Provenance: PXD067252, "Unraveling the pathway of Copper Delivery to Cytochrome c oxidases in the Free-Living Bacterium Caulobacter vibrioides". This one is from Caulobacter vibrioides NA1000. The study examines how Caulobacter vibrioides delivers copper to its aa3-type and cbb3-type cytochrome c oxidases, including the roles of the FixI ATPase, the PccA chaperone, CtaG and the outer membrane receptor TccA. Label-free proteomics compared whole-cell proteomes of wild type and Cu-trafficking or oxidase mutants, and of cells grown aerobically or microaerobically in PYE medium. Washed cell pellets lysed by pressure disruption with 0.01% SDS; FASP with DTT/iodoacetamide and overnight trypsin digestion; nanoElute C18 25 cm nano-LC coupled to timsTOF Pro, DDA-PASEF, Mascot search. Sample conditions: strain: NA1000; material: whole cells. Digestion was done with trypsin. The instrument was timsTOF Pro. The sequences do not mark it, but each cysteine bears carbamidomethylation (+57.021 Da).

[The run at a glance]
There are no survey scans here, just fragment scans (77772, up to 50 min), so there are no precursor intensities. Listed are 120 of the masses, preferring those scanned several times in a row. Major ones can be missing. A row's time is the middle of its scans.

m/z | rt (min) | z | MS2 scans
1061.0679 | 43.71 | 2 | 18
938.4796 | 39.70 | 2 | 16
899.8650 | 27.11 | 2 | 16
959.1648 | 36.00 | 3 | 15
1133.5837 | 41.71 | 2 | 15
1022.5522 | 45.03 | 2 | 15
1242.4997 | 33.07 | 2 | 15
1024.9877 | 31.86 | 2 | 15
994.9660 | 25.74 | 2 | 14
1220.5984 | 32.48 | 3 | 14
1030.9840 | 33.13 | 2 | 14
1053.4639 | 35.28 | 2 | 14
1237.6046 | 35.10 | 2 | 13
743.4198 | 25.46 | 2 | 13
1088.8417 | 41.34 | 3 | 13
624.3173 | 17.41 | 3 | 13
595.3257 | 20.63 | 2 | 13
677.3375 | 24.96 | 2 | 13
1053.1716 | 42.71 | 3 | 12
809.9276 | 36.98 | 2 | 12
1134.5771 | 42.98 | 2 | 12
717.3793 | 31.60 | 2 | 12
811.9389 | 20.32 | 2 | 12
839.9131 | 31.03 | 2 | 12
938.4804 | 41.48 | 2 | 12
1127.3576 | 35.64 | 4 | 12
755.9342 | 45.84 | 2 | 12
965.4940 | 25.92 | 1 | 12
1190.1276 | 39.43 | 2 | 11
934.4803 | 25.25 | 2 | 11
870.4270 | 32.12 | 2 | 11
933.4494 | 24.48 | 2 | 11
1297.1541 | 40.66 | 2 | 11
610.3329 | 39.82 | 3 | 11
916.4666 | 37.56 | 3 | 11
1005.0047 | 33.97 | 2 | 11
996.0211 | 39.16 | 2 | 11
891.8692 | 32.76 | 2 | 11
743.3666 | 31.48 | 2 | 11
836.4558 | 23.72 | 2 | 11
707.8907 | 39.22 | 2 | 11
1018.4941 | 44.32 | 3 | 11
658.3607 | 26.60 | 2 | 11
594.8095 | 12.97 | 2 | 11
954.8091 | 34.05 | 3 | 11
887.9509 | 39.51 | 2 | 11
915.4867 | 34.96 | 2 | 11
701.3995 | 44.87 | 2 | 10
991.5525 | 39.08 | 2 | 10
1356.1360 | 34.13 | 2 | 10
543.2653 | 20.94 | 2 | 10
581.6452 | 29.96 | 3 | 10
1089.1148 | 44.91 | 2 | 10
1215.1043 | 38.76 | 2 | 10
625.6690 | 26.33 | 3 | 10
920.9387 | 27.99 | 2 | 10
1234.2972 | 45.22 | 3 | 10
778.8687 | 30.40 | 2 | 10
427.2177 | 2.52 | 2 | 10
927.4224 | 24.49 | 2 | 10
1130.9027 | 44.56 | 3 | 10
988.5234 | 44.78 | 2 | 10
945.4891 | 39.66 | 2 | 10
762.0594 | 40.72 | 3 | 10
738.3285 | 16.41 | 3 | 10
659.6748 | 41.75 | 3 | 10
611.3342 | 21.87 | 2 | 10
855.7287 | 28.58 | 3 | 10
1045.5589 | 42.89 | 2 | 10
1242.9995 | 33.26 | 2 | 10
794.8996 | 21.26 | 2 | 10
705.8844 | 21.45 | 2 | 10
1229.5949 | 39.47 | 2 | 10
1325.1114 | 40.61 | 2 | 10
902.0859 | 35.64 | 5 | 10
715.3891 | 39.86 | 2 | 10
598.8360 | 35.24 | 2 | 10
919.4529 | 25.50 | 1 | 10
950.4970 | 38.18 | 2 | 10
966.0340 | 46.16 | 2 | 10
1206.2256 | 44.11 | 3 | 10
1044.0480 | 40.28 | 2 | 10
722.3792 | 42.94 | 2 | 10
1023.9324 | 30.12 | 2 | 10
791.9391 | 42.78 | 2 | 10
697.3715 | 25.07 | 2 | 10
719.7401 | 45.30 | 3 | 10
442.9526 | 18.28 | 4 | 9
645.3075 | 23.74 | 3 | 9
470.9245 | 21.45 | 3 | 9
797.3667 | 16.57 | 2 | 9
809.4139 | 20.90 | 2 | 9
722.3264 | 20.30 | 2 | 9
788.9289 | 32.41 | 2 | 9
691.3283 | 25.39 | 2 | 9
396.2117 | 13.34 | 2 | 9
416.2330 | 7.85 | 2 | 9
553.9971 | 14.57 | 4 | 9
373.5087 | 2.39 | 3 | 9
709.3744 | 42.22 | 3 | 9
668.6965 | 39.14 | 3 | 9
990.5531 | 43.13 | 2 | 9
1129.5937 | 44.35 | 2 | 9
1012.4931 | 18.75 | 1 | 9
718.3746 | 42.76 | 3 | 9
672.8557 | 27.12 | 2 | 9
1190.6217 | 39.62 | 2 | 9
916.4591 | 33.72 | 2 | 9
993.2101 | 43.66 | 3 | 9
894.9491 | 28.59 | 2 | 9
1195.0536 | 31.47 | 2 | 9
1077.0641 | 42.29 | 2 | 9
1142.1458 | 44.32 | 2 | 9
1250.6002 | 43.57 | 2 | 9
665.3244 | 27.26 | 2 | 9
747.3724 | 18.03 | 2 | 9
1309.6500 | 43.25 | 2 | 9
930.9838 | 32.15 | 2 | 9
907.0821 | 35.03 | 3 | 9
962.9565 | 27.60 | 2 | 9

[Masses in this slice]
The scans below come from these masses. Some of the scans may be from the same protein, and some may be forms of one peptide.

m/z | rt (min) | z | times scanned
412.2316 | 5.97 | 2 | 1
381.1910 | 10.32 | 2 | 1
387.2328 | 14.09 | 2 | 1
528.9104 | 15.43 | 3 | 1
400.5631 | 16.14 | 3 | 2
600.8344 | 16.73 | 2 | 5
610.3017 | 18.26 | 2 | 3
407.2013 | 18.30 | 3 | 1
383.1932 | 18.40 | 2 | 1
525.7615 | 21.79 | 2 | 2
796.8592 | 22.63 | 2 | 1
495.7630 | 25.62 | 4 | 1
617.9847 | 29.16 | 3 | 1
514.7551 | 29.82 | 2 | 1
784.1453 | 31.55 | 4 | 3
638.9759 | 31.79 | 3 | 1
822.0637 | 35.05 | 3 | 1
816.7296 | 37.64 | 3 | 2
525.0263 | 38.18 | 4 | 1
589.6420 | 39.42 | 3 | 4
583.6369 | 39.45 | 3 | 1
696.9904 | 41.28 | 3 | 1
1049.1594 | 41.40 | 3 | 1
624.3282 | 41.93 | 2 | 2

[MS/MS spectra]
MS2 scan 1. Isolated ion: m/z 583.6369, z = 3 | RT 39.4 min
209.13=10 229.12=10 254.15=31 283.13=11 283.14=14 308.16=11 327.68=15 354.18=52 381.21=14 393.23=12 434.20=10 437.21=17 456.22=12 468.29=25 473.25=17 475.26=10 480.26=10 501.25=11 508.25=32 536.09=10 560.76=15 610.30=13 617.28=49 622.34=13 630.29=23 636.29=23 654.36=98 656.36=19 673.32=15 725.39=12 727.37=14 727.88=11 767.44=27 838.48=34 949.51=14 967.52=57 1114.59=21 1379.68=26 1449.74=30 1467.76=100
Peptide candidates:
  GELPANAFE[Dehydrated]ALDAHIAK | 20%
  GE[Dehydrated]LPANAFEALDAHIAK | 10%
Positional isomers that this scan does not fully resolve.
Annotated peaks (top candidate):
- 327.68: y6 2+
- 354.18: internal PANA
- 393.23: internal AHIA
- 437.21: internal LDAH
- 468.29: y4
- 475.26: y9 2+
- 501.25: internal PANAF
- 654.36: y6
- 725.39: y14 2+
- 767.44: y7
- 838.48: y8
- 949.51: y9
- 1449.74: y14

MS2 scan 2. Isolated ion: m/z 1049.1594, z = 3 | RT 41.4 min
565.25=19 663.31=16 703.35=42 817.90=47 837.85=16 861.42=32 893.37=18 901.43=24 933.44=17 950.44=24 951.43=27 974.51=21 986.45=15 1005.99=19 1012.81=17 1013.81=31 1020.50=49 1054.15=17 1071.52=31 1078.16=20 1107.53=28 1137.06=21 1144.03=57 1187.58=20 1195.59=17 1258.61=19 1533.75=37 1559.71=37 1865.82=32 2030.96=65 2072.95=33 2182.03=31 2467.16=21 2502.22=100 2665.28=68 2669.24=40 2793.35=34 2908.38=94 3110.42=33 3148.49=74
Peptide candidates:
  FDPFGDATVGQTGAFTPAYNNLGTNNAQTR | 90%
Annotated peaks:
- 703.35: y6
- 817.90: y15 2+
- 861.42: y8
- 950.44: b9
- 974.51: y9
- 1005.99: y19 2+
- 1071.52: y10-NH3
- 1533.75: y14

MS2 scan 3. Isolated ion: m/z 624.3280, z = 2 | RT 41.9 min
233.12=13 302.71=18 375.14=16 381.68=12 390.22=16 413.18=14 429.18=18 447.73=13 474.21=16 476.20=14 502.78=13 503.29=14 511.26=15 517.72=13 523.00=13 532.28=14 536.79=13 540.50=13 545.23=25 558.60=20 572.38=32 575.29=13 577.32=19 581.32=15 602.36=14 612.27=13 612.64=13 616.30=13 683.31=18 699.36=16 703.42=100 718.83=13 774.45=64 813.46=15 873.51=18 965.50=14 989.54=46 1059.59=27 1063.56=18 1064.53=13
Peptide candidates:
  GMADVATVLWGK | 99%
Annotated peaks:
- 375.14: b4
- 390.22: y3
- 474.21: b5
- 503.29: y4
- 545.23: b6
- 602.36: y5
- 703.42: y6
- 774.45: y7
- 873.51: y8
- 1059.59: y10

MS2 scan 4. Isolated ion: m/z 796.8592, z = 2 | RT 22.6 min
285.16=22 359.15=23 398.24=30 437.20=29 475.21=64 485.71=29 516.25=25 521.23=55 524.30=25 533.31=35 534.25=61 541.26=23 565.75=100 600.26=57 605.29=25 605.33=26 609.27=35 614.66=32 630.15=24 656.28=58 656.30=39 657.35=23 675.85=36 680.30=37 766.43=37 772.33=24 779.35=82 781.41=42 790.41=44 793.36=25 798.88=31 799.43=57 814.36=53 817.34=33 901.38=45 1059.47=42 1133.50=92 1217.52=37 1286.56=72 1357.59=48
Peptide candidates:
  GPVSEADSASSAASSAQA | 90%
Annotated peaks:
- 359.15: y4-NH3
- 516.25: y6-H2O
- 534.25: y6
- 541.26: b6
- 605.29: y7
- 656.28: b7
- 779.35: y9
- 814.36: b9
- 901.38: b10
- 1059.47: b12
- 1217.52: b14
- 1286.56: b15-H2O
- 1357.59: b16-H2O

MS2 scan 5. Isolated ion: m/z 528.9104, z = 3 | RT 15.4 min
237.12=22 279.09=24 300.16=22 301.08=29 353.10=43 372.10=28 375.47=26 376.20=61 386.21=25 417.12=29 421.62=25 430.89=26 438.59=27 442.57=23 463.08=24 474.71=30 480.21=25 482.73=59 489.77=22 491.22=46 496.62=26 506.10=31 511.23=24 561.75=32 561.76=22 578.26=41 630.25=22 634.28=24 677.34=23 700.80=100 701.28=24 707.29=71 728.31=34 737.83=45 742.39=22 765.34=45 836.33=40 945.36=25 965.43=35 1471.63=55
Peptide candidates:
  IADYTGKEESDGSGR | 99%
Annotated peaks:
- 300.16: b3
- 376.20: y4
- 482.73: y9 2+
- 491.22: y5
- 511.23: y10 2+
- 561.75: y11 2+
- 578.26: y6
- 634.28: y12-H2O 2+
- 700.80: y13 2+
- 707.29: y7
- 836.33: y8
- 1471.63: y14

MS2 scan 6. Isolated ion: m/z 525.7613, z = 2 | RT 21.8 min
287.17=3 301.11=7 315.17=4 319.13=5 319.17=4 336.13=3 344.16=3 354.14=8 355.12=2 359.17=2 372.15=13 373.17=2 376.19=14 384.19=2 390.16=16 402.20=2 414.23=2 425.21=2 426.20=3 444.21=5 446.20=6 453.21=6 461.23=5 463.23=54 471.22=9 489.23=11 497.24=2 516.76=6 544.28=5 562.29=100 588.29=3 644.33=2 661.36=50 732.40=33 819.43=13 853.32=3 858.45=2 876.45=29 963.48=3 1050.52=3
Peptide candidates: unassigned

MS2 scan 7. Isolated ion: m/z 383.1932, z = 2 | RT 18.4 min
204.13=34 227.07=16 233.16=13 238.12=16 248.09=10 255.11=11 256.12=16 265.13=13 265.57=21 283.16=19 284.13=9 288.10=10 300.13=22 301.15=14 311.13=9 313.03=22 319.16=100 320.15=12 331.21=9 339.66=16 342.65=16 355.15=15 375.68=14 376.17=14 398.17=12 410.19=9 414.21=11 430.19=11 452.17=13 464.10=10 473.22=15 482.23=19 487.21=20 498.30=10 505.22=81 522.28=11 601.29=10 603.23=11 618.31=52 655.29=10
Peptide candidates:
  FIGEN[Deamidated]GK | 95%
Annotated peaks:
- 204.13: y2
- 233.16: a2
- 301.15: y3-H2O
- 319.16: y3
- 430.19: y4-H2O
- 487.21: y5-H2O
- 505.22: y5
- 601.29: y6-NH3
- 618.31: y6

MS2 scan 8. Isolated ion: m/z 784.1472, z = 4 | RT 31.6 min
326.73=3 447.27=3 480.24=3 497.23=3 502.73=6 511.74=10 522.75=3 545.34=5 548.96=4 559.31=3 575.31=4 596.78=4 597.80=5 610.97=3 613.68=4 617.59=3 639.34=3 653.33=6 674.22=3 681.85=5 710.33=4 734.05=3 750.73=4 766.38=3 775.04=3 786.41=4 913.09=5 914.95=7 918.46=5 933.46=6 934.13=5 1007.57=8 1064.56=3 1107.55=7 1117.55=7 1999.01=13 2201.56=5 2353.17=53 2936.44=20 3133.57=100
Peptide candidates:
  VVHVM[Oxidation]THDSIGLGEDGPTHQPVEHVASLR | 90%
Annotated peaks:
- 502.73: b9-H2O 2+
- 511.74: b9 2+
- 545.34: y5
- 559.31: y10-H2O 2+
- 596.78: b11 2+
- 653.33: b12 2+
- 681.85: b13 2+
- 775.04: b22 3+
- 914.95: y17 2+
- 933.46: y26 3+
- 1007.57: y9
- 1117.55: b10-H2O
- 1999.01: y19
- 3133.57: p

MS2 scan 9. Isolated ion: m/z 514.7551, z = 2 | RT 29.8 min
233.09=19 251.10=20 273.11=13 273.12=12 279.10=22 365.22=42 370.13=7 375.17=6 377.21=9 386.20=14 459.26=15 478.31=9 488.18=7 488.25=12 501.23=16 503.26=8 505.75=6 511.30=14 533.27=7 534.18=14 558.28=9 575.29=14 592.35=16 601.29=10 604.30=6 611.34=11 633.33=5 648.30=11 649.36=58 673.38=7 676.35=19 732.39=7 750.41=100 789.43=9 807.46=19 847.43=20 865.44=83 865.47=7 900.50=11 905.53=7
Peptide candidates:
  YDTGNIFAK | 99%
Annotated peaks:
- 251.10: a2
- 273.12: internal TGN
- 279.10: b2
- 365.22: y3
- 386.20: internal TGNI
- 478.31: y4
- 505.75: p-H2O 2+
- 534.18: b5-NH3
- 592.35: y5
- 649.36: y6
- 732.39: y7-H2O
- 750.41: y7
- 847.43: y8-H2O
- 865.44: y8

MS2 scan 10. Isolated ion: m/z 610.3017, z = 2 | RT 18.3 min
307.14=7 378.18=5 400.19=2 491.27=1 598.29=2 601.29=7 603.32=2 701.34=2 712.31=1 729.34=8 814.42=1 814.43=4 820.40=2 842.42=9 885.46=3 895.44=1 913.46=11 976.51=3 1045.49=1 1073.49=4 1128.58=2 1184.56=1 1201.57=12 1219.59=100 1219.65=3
Peptide candidates:
  QDRPTMIACK | 99%
Annotated peaks:
- 307.14: y2
- 378.18: y3
- 400.19: b3
- 491.27: y4
- 598.29: b5
- 601.29: p-H2O 2+
- 701.34: a6
- 712.31: b6-NH3
- 729.34: b6
- 814.43: a7
- 820.40: y7
- 842.42: b7
- 885.46: a8
- 895.44: b8-H2O
- 913.46: b8
- 976.51: y8
- 1045.49: a9
- 1073.49: b9
- 1219.59: p

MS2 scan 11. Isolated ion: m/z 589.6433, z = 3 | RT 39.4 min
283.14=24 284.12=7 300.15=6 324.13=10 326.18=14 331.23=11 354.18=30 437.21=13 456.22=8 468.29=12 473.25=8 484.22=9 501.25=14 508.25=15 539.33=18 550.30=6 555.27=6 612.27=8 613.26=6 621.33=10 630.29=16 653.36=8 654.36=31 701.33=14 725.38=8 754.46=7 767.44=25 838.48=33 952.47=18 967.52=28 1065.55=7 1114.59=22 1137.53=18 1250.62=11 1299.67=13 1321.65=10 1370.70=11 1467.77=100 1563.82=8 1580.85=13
Peptide candidates:
  GELPANAFEALDAHIAK | 99%
Annotated peaks:
- 283.14: internal PAN
- 300.15: b3
- 324.13: internal DAH
- 331.23: y3
- 354.18: internal PANA
- 437.21: internal LDAH
- 468.29: y4
- 501.25: internal PANAF
- 539.33: y5
- 630.29: internal PANAFE
- 654.36: y6
- 725.38: y14-H2O 2+
- 767.44: y7
- 838.48: y8
- 967.52: y9
- 1114.59: y10
- 1299.67: y12
- 1370.70: y13
- 1467.77: y14
- 1563.82: y15-NH3
- 1580.85: y15

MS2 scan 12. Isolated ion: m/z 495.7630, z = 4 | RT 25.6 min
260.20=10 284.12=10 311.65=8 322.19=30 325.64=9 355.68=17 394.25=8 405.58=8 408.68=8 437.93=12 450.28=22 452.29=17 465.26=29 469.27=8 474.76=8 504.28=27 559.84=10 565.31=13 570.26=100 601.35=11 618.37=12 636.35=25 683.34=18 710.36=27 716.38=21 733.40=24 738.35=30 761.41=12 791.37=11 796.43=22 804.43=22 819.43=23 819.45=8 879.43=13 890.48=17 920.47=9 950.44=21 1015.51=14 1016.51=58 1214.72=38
Peptide candidates:
  LISDRPNPAPDAPADFRK | 90%
Annotated peaks:
- 284.12: internal APD
- 450.28: y3
- 465.26: internal RPNP
- 565.31: y4
- 636.35: y5
- 716.38: y6-NH3
- 733.40: y6
- 796.43: b7
- 804.43: y7
- 1016.51: y9

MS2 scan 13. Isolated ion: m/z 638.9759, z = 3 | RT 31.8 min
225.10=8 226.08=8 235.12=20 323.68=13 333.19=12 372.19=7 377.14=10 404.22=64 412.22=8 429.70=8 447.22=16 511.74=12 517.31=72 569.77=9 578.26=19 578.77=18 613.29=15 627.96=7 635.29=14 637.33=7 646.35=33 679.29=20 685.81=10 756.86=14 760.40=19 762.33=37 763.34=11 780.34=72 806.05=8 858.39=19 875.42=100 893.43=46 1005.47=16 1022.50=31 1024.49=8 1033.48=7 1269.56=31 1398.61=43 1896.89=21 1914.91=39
Peptide candidates:
  PHSHGYTLFDNEIAASR | 98%
Annotated peaks:
- 225.10: internal HS
- 235.12: b2
- 323.68: y6 2+
- 333.19: y3
- 372.19: y7-NH3 2+
- 404.22: y4
- 429.70: y8-NH3 2+
- 447.22: b8 2+
- 511.74: y9 2+
- 517.31: y5
- 578.26: b10 2+
- 635.29: b11 2+
- 646.35: y6
- 679.29: b6
- 760.40: y7
- 762.33: b7-H2O
- 780.34: b7
- 858.39: y8-NH3
- 875.42: y8
- 893.43: b8
- 1005.47: y9-NH3
- 1022.50: y9
- 1269.56: b11
- 1398.61: b12
- 1914.91: p

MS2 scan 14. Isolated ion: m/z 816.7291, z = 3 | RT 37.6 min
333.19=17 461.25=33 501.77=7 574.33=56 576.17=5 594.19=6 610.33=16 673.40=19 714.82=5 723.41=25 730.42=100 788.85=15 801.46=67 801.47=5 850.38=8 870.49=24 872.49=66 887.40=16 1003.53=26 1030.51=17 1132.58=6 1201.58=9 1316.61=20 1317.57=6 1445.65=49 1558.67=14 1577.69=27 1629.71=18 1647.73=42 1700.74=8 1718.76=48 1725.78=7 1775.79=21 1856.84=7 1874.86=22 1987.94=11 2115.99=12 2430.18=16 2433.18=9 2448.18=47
Peptide candidates:
  SPRPTAIFCGNDEMAAGVLQSAR | 99%
Annotated peaks:
- 333.19: y3
- 461.25: y4
- 574.33: y5
- 610.33: b6
- 673.40: y6
- 723.41: b7
- 730.42: y7
- 788.85: b14 2+
- 801.46: y8
- 870.49: b8
- 872.49: y9
- 1003.53: y10
- 1030.51: b9
- 1132.58: y11
- 1201.58: b11
- 1316.61: b12
- 1445.65: b13
- 1558.67: b14-H2O
- 1629.71: b15-H2O
- 1647.73: b15
- 1700.74: b16-H2O
- 1718.76: b16
- 1725.78: y16
- 1775.79: b17
- 1856.84: b18-H2O
- 1874.86: b18
- 1987.94: b19
- 2115.99: b20
- 2448.18: p

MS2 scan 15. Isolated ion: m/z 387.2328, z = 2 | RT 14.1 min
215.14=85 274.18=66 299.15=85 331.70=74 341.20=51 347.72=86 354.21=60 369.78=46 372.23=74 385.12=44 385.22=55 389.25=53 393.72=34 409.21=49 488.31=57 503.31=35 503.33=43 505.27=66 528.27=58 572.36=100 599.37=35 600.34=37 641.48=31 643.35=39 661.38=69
Peptide candidates: no confident match

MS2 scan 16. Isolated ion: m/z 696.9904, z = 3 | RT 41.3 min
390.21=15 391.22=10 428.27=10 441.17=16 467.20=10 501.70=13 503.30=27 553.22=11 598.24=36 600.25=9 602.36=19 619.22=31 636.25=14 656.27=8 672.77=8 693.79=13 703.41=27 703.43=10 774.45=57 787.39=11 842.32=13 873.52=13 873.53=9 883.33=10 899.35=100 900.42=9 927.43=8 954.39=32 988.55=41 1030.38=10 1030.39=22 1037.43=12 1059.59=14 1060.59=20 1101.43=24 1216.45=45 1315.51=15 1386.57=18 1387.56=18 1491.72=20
Against scan 3, this peptide measures about 841.31 Da heavier. The peaks in common include scan 3's y3, y4, y5, y6, y7, y8 and y10. Moved by the same mass: that scan's b4 to 1216.45 (b12 here), b5 to 1315.51 (b13 here), b6 to 1386.57 (b14 here).
Peptide candidates:
  SGHQGMPM[Oxidation]GMADVATVLWGK | 98%
Annotated peaks:
- 390.21: y3
- 441.17: b9-H2O 2+
- 467.20: b5
- 503.30: y4
- 598.24: b6
- 602.36: y5
- 619.22: internal PM[Oxidation]GMAD
- 693.79: b14 2+
- 703.41: y6
- 774.45: y7
- 842.32: b8
- 873.52: y8
- 899.35: b9
- 988.55: y9
- 1030.39: b10
- 1037.43: b11-CH4SO
- 1059.59: y10
- 1101.43: b11
- 1216.45: b12
- 1315.51: b13
- 1386.57: b14
- 1387.56: b14 isotope
- 1491.72: y14

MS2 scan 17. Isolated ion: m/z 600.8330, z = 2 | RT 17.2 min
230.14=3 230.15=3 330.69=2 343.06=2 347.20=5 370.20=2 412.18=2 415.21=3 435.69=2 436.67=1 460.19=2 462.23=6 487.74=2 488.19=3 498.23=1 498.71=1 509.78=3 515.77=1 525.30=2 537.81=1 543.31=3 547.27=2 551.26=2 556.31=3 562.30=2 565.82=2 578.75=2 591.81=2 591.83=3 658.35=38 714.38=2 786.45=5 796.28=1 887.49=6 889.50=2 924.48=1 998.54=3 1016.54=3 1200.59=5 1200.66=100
Peptide candidates:
  ALETKPVN[Deamidated]ATR | 99%
Annotated peaks:
- 347.20: y3
- 415.21: b4
- 462.23: y4
- 525.30: b5-H2O
- 543.31: b5
- 556.31: y10-H2O 2+
- 591.83: p-H2O 2+
- 658.35: y6
- 786.45: y7
- 887.49: y8
- 1016.54: y9
- 1200.66: p

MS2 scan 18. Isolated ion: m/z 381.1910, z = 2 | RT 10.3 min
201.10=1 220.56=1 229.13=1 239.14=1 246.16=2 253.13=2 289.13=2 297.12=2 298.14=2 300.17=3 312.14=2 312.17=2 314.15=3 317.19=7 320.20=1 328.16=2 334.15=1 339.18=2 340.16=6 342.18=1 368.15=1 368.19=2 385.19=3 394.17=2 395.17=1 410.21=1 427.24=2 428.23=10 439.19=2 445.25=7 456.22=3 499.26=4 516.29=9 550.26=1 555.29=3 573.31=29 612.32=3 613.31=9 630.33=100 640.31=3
Peptide candidates:
  MGGAQAAR | 99%
Annotated peaks:
- 229.13: y2-NH3
- 246.16: y2
- 300.17: y3-NH3
- 314.15: internal GGAQ
- 317.19: y3
- 328.16: internal GAQA
- 342.18: internal AQAA
- 427.24: y4-H2O
- 428.23: y4-NH3
- 445.25: y4
- 499.26: y5-NH3
- 516.29: y5
- 573.31: y6
- 613.31: y7-NH3
- 630.33: y7

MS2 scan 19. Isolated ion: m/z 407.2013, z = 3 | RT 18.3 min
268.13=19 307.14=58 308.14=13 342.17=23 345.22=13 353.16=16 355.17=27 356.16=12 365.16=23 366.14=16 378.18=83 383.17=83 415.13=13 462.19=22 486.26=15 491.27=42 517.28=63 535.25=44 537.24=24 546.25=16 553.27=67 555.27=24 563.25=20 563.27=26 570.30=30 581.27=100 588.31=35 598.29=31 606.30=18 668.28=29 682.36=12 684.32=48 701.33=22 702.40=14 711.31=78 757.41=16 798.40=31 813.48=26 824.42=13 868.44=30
Same neutral mass as scan 10, at another charge and at about the same time. Shared peaks include that scan's b5, y2, y3 and y4.
Peptide candidates:
  QDRPTMIACK | 99%
Annotated peaks:
- 307.14: y2
- 356.16: b6-H2O 2+
- 378.18: y3
- 383.17: b3-NH3
- 491.27: y4
- 537.24: b9 2+
- 570.30: a5
- 581.27: b5-NH3
- 598.29: b5
- 711.31: b6-H2O

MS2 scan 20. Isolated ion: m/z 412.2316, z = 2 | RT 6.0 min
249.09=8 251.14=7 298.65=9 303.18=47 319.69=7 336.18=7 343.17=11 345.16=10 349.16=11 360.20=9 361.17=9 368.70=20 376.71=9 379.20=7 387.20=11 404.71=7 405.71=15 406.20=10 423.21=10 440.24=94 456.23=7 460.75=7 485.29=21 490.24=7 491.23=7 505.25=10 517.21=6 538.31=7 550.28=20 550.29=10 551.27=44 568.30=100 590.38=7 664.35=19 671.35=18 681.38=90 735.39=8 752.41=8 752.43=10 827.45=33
Peptide candidates:
  AALQHQR | 99%
Annotated peaks:
- 303.18: y2
- 376.71: y6 2+
- 423.21: y3-NH3
- 440.24: y3
- 550.29: y4-H2O
- 551.27: y4-NH3
- 568.30: y4
- 664.35: y5-NH3
- 681.38: y5
- 735.39: y6-NH3
- 752.41: y6

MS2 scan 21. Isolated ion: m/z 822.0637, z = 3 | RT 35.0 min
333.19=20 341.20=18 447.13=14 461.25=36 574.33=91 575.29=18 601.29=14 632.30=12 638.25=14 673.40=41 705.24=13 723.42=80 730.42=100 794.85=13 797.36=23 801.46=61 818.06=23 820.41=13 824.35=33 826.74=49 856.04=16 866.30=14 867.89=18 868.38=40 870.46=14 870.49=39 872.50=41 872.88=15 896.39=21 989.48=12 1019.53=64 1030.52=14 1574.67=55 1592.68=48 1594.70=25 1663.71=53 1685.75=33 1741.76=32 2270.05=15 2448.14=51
Against scan 14, this peptide measures about 16.00 Da heavier. Shared peaks include scan 14's b9, y3, y4, y5, y6, y7, y8 and y9. Shifted by that mass: scan 14's b15 to 1663.71, y10 to 1019.53, y16 to 1741.76.
Peptide candidates:
  SPRPTAIFCGNDEM[Oxidation]AAGVLQSAR | 99%
Annotated peaks:
- 333.19: y3
- 341.20: b3
- 461.25: y4
- 574.33: y5
- 601.29: b11 2+
- 632.30: y12 2+
- 673.40: y6
- 723.42: b7
- 730.42: y7
- 801.46: y8
- 867.89: b16 2+
- 870.49: b8
- 872.50: y9
- 896.39: b17 2+
- 1019.53: y10
- 1030.52: b9
- 1574.67: b14-H2O
- 1592.68: b14
- 1594.70: y15
- 1663.71: b15
- 1741.76: y16

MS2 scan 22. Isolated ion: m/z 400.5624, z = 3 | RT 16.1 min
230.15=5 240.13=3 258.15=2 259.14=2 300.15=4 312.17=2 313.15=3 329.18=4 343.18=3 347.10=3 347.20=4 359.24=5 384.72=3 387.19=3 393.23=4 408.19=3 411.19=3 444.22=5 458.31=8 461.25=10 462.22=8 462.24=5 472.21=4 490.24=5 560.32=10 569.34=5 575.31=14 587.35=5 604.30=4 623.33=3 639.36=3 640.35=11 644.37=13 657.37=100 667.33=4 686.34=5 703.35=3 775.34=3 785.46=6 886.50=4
Compared with scan 17, the neutral mass is about 0.99 Da lighter. The peaks in common include that scan's y3. Moved by the same mass: that scan's y4 to 461.25, y6 to 657.37, y7 to 785.46, y8 to 886.50.
Peptide candidates:
  ALETKPVNATR | 99%
Annotated peaks:
- 230.15: internal TK
- 258.15: y2-H2O
- 259.14: y2-NH3
- 312.17: b6-NH3 2+
- 329.18: y6 2+
- 347.20: y3
- 384.72: y7-NH3 2+
- 393.23: y7 2+
- 444.22: y4-NH3
- 461.25: y4
- 560.32: y5
- 639.36: y6-H2O
- 640.35: y6-NH3
- 657.37: y6
- 785.46: y7
- 886.50: y8

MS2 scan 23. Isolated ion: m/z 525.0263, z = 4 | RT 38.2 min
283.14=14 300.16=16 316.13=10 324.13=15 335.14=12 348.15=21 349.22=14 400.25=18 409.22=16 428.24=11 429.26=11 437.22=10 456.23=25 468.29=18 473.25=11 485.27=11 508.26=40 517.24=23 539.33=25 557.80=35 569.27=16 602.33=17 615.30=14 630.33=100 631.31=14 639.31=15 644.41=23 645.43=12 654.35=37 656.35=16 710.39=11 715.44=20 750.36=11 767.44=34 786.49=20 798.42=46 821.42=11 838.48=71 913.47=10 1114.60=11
Compared with scan 11, this peptide measures about 330.17 Da heavier. Shared peaks include scan 11's y4, y5, y6, y7, y8 and y10. Shifted by that mass: that scan's b3 to 630.33 (b6 here).
Peptide candidates:
  AMKGELPANAFEALDAHIAK | 90%
Annotated peaks:
- 283.14: internal PAN
- 300.16: internal GEL
- 324.13: internal DAH
- 348.15: internal AFE
- 468.29: y4
- 517.24: b5
- 539.33: y5
- 557.80: y10 2+
- 602.33: a6
- 630.33: b6
- 654.35: y6
- 767.44: y7
- 798.42: b8
- 838.48: y8
- 1114.60: y10

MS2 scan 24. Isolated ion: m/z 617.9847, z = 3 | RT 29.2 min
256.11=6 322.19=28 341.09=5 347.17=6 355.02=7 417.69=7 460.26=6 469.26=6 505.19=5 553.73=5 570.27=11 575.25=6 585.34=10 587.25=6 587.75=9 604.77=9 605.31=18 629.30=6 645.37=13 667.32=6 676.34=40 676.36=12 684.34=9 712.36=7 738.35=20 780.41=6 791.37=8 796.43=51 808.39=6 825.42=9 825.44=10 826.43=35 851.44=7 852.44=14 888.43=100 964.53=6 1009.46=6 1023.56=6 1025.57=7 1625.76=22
Compared with scan 12, the neutral mass is about 128.09 Da lighter. The peaks in common include scan 12's b7. Moved by the same mass: that scan's y3 to 322.19 (y2 here), y6 to 605.31 (y5 here), y7 to 676.34 (y6 here), y9 to 888.43 (y8 here).
Peptide candidates:
  LISDRPNPAPDAPADFR | 99%
Annotated peaks:
- 322.19: y2
- 585.34: b5
- 605.31: y5
- 676.34: y6
- 712.36: y13 2+
- 791.37: y7
- 796.43: b7
- 888.43: y8
- 964.53: b9
- 1625.76: y15

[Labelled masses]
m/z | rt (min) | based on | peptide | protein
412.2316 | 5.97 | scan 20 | AALQHQR | Transketolase (A0A0H3CFS6)
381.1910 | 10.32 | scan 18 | MGGAQAAR | LacI-family transcriptional regulator (A0A0H3C7Q7)
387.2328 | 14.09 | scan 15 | unknown | -
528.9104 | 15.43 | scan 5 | IADYTGKEESDGSGR | hfaB
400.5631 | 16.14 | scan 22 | ALETKPVNATR | Transketolase (A0A0H3CFS6)
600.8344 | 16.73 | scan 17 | ALETKPVN[Deamidated]ATR | Transketolase (A0A0H3CFS6)
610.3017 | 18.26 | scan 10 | QDRPTMIACK | Transketolase (A0A0H3CFS6)
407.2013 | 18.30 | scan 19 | QDRPTMIACK | Transketolase (A0A0H3CFS6)
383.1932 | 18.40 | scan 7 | FIGEN[Deamidated]GK | Transketolase (A0A0H3CFS6)
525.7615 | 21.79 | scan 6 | unknown | -
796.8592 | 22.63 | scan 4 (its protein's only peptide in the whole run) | GPVSEADSASSAASSAQA | Nucleoside permease (A0A0H3C775) (rests on one peptide)
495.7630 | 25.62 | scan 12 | LISDRPNPAPDAPADFRK | hfaB
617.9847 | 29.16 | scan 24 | LISDRPNPAPDAPADFR | hfaB
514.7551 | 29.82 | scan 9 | YDTGNIFAK | Adenosine 5'-monophosphoramidase (A0A0H3CAT7)
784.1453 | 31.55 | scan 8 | VVHVM[Oxidation]THDSIGLGEDGPTHQPVEHVASLR | Transketolase (A0A0H3CFS6)
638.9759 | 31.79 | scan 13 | PHSHGYTLFDNEIAASR | Transketolase (A0A0H3CFS6)
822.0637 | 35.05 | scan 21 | SPRPTAIFCGNDEM[Oxidation]AAGVLQSAR | LacI-family transcriptional regulator (A0A0H3C7Q7)
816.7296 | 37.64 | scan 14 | SPRPTAIFCGNDEMAAGVLQSAR | LacI-family transcriptional regulator (A0A0H3C7Q7)
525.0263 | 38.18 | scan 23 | AMKGELPANAFEALDAHIAK | Transketolase (A0A0H3CFS6)
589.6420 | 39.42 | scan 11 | GELPANAFEALDAHIAK | Transketolase (A0A0H3CFS6)
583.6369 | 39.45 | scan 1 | GELPANAFE[Dehydrated]ALDAHIAK (only a guess) | Transketolase (A0A0H3CFS6), if the peptide is right
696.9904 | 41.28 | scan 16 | SGHQGMPM[Oxidation]GMADVATVLWGK | Transketolase (A0A0H3CFS6)
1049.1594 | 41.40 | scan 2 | FDPFGDATVGQTGAFTPAYNNLGTNNAQTR | hfaB
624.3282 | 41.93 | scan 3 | GMADVATVLWGK | Transketolase (A0A0H3CFS6)

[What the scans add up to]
- Scans 2, 5, 12 and 24: 4 peptides of Putative transcription activator protein HfaB (hfaB, P27343). These scans cover residues 75-89, 130-147 and 286-315 of its 337 residues.
- Scans 3, 7, 8, 10, 11, 13, 16, 17, 19, 20, 22 and 23: 10 peptides of Transketolase (CCNA_03735, A0A0H3CFS6). These scans cover residues 25-44, 232-241, 255-271, 321-351, 449-477, 499-505 and 614-620 of its 653 residues. Scan 1 may belong here too.
- Scans 14, 18 and 21: 2 peptides of LacI-family transcriptional regulator (CCNA_01556, A0A0H3C7Q7). These scans cover residues 187-194 and 260-282 of its 357 residues.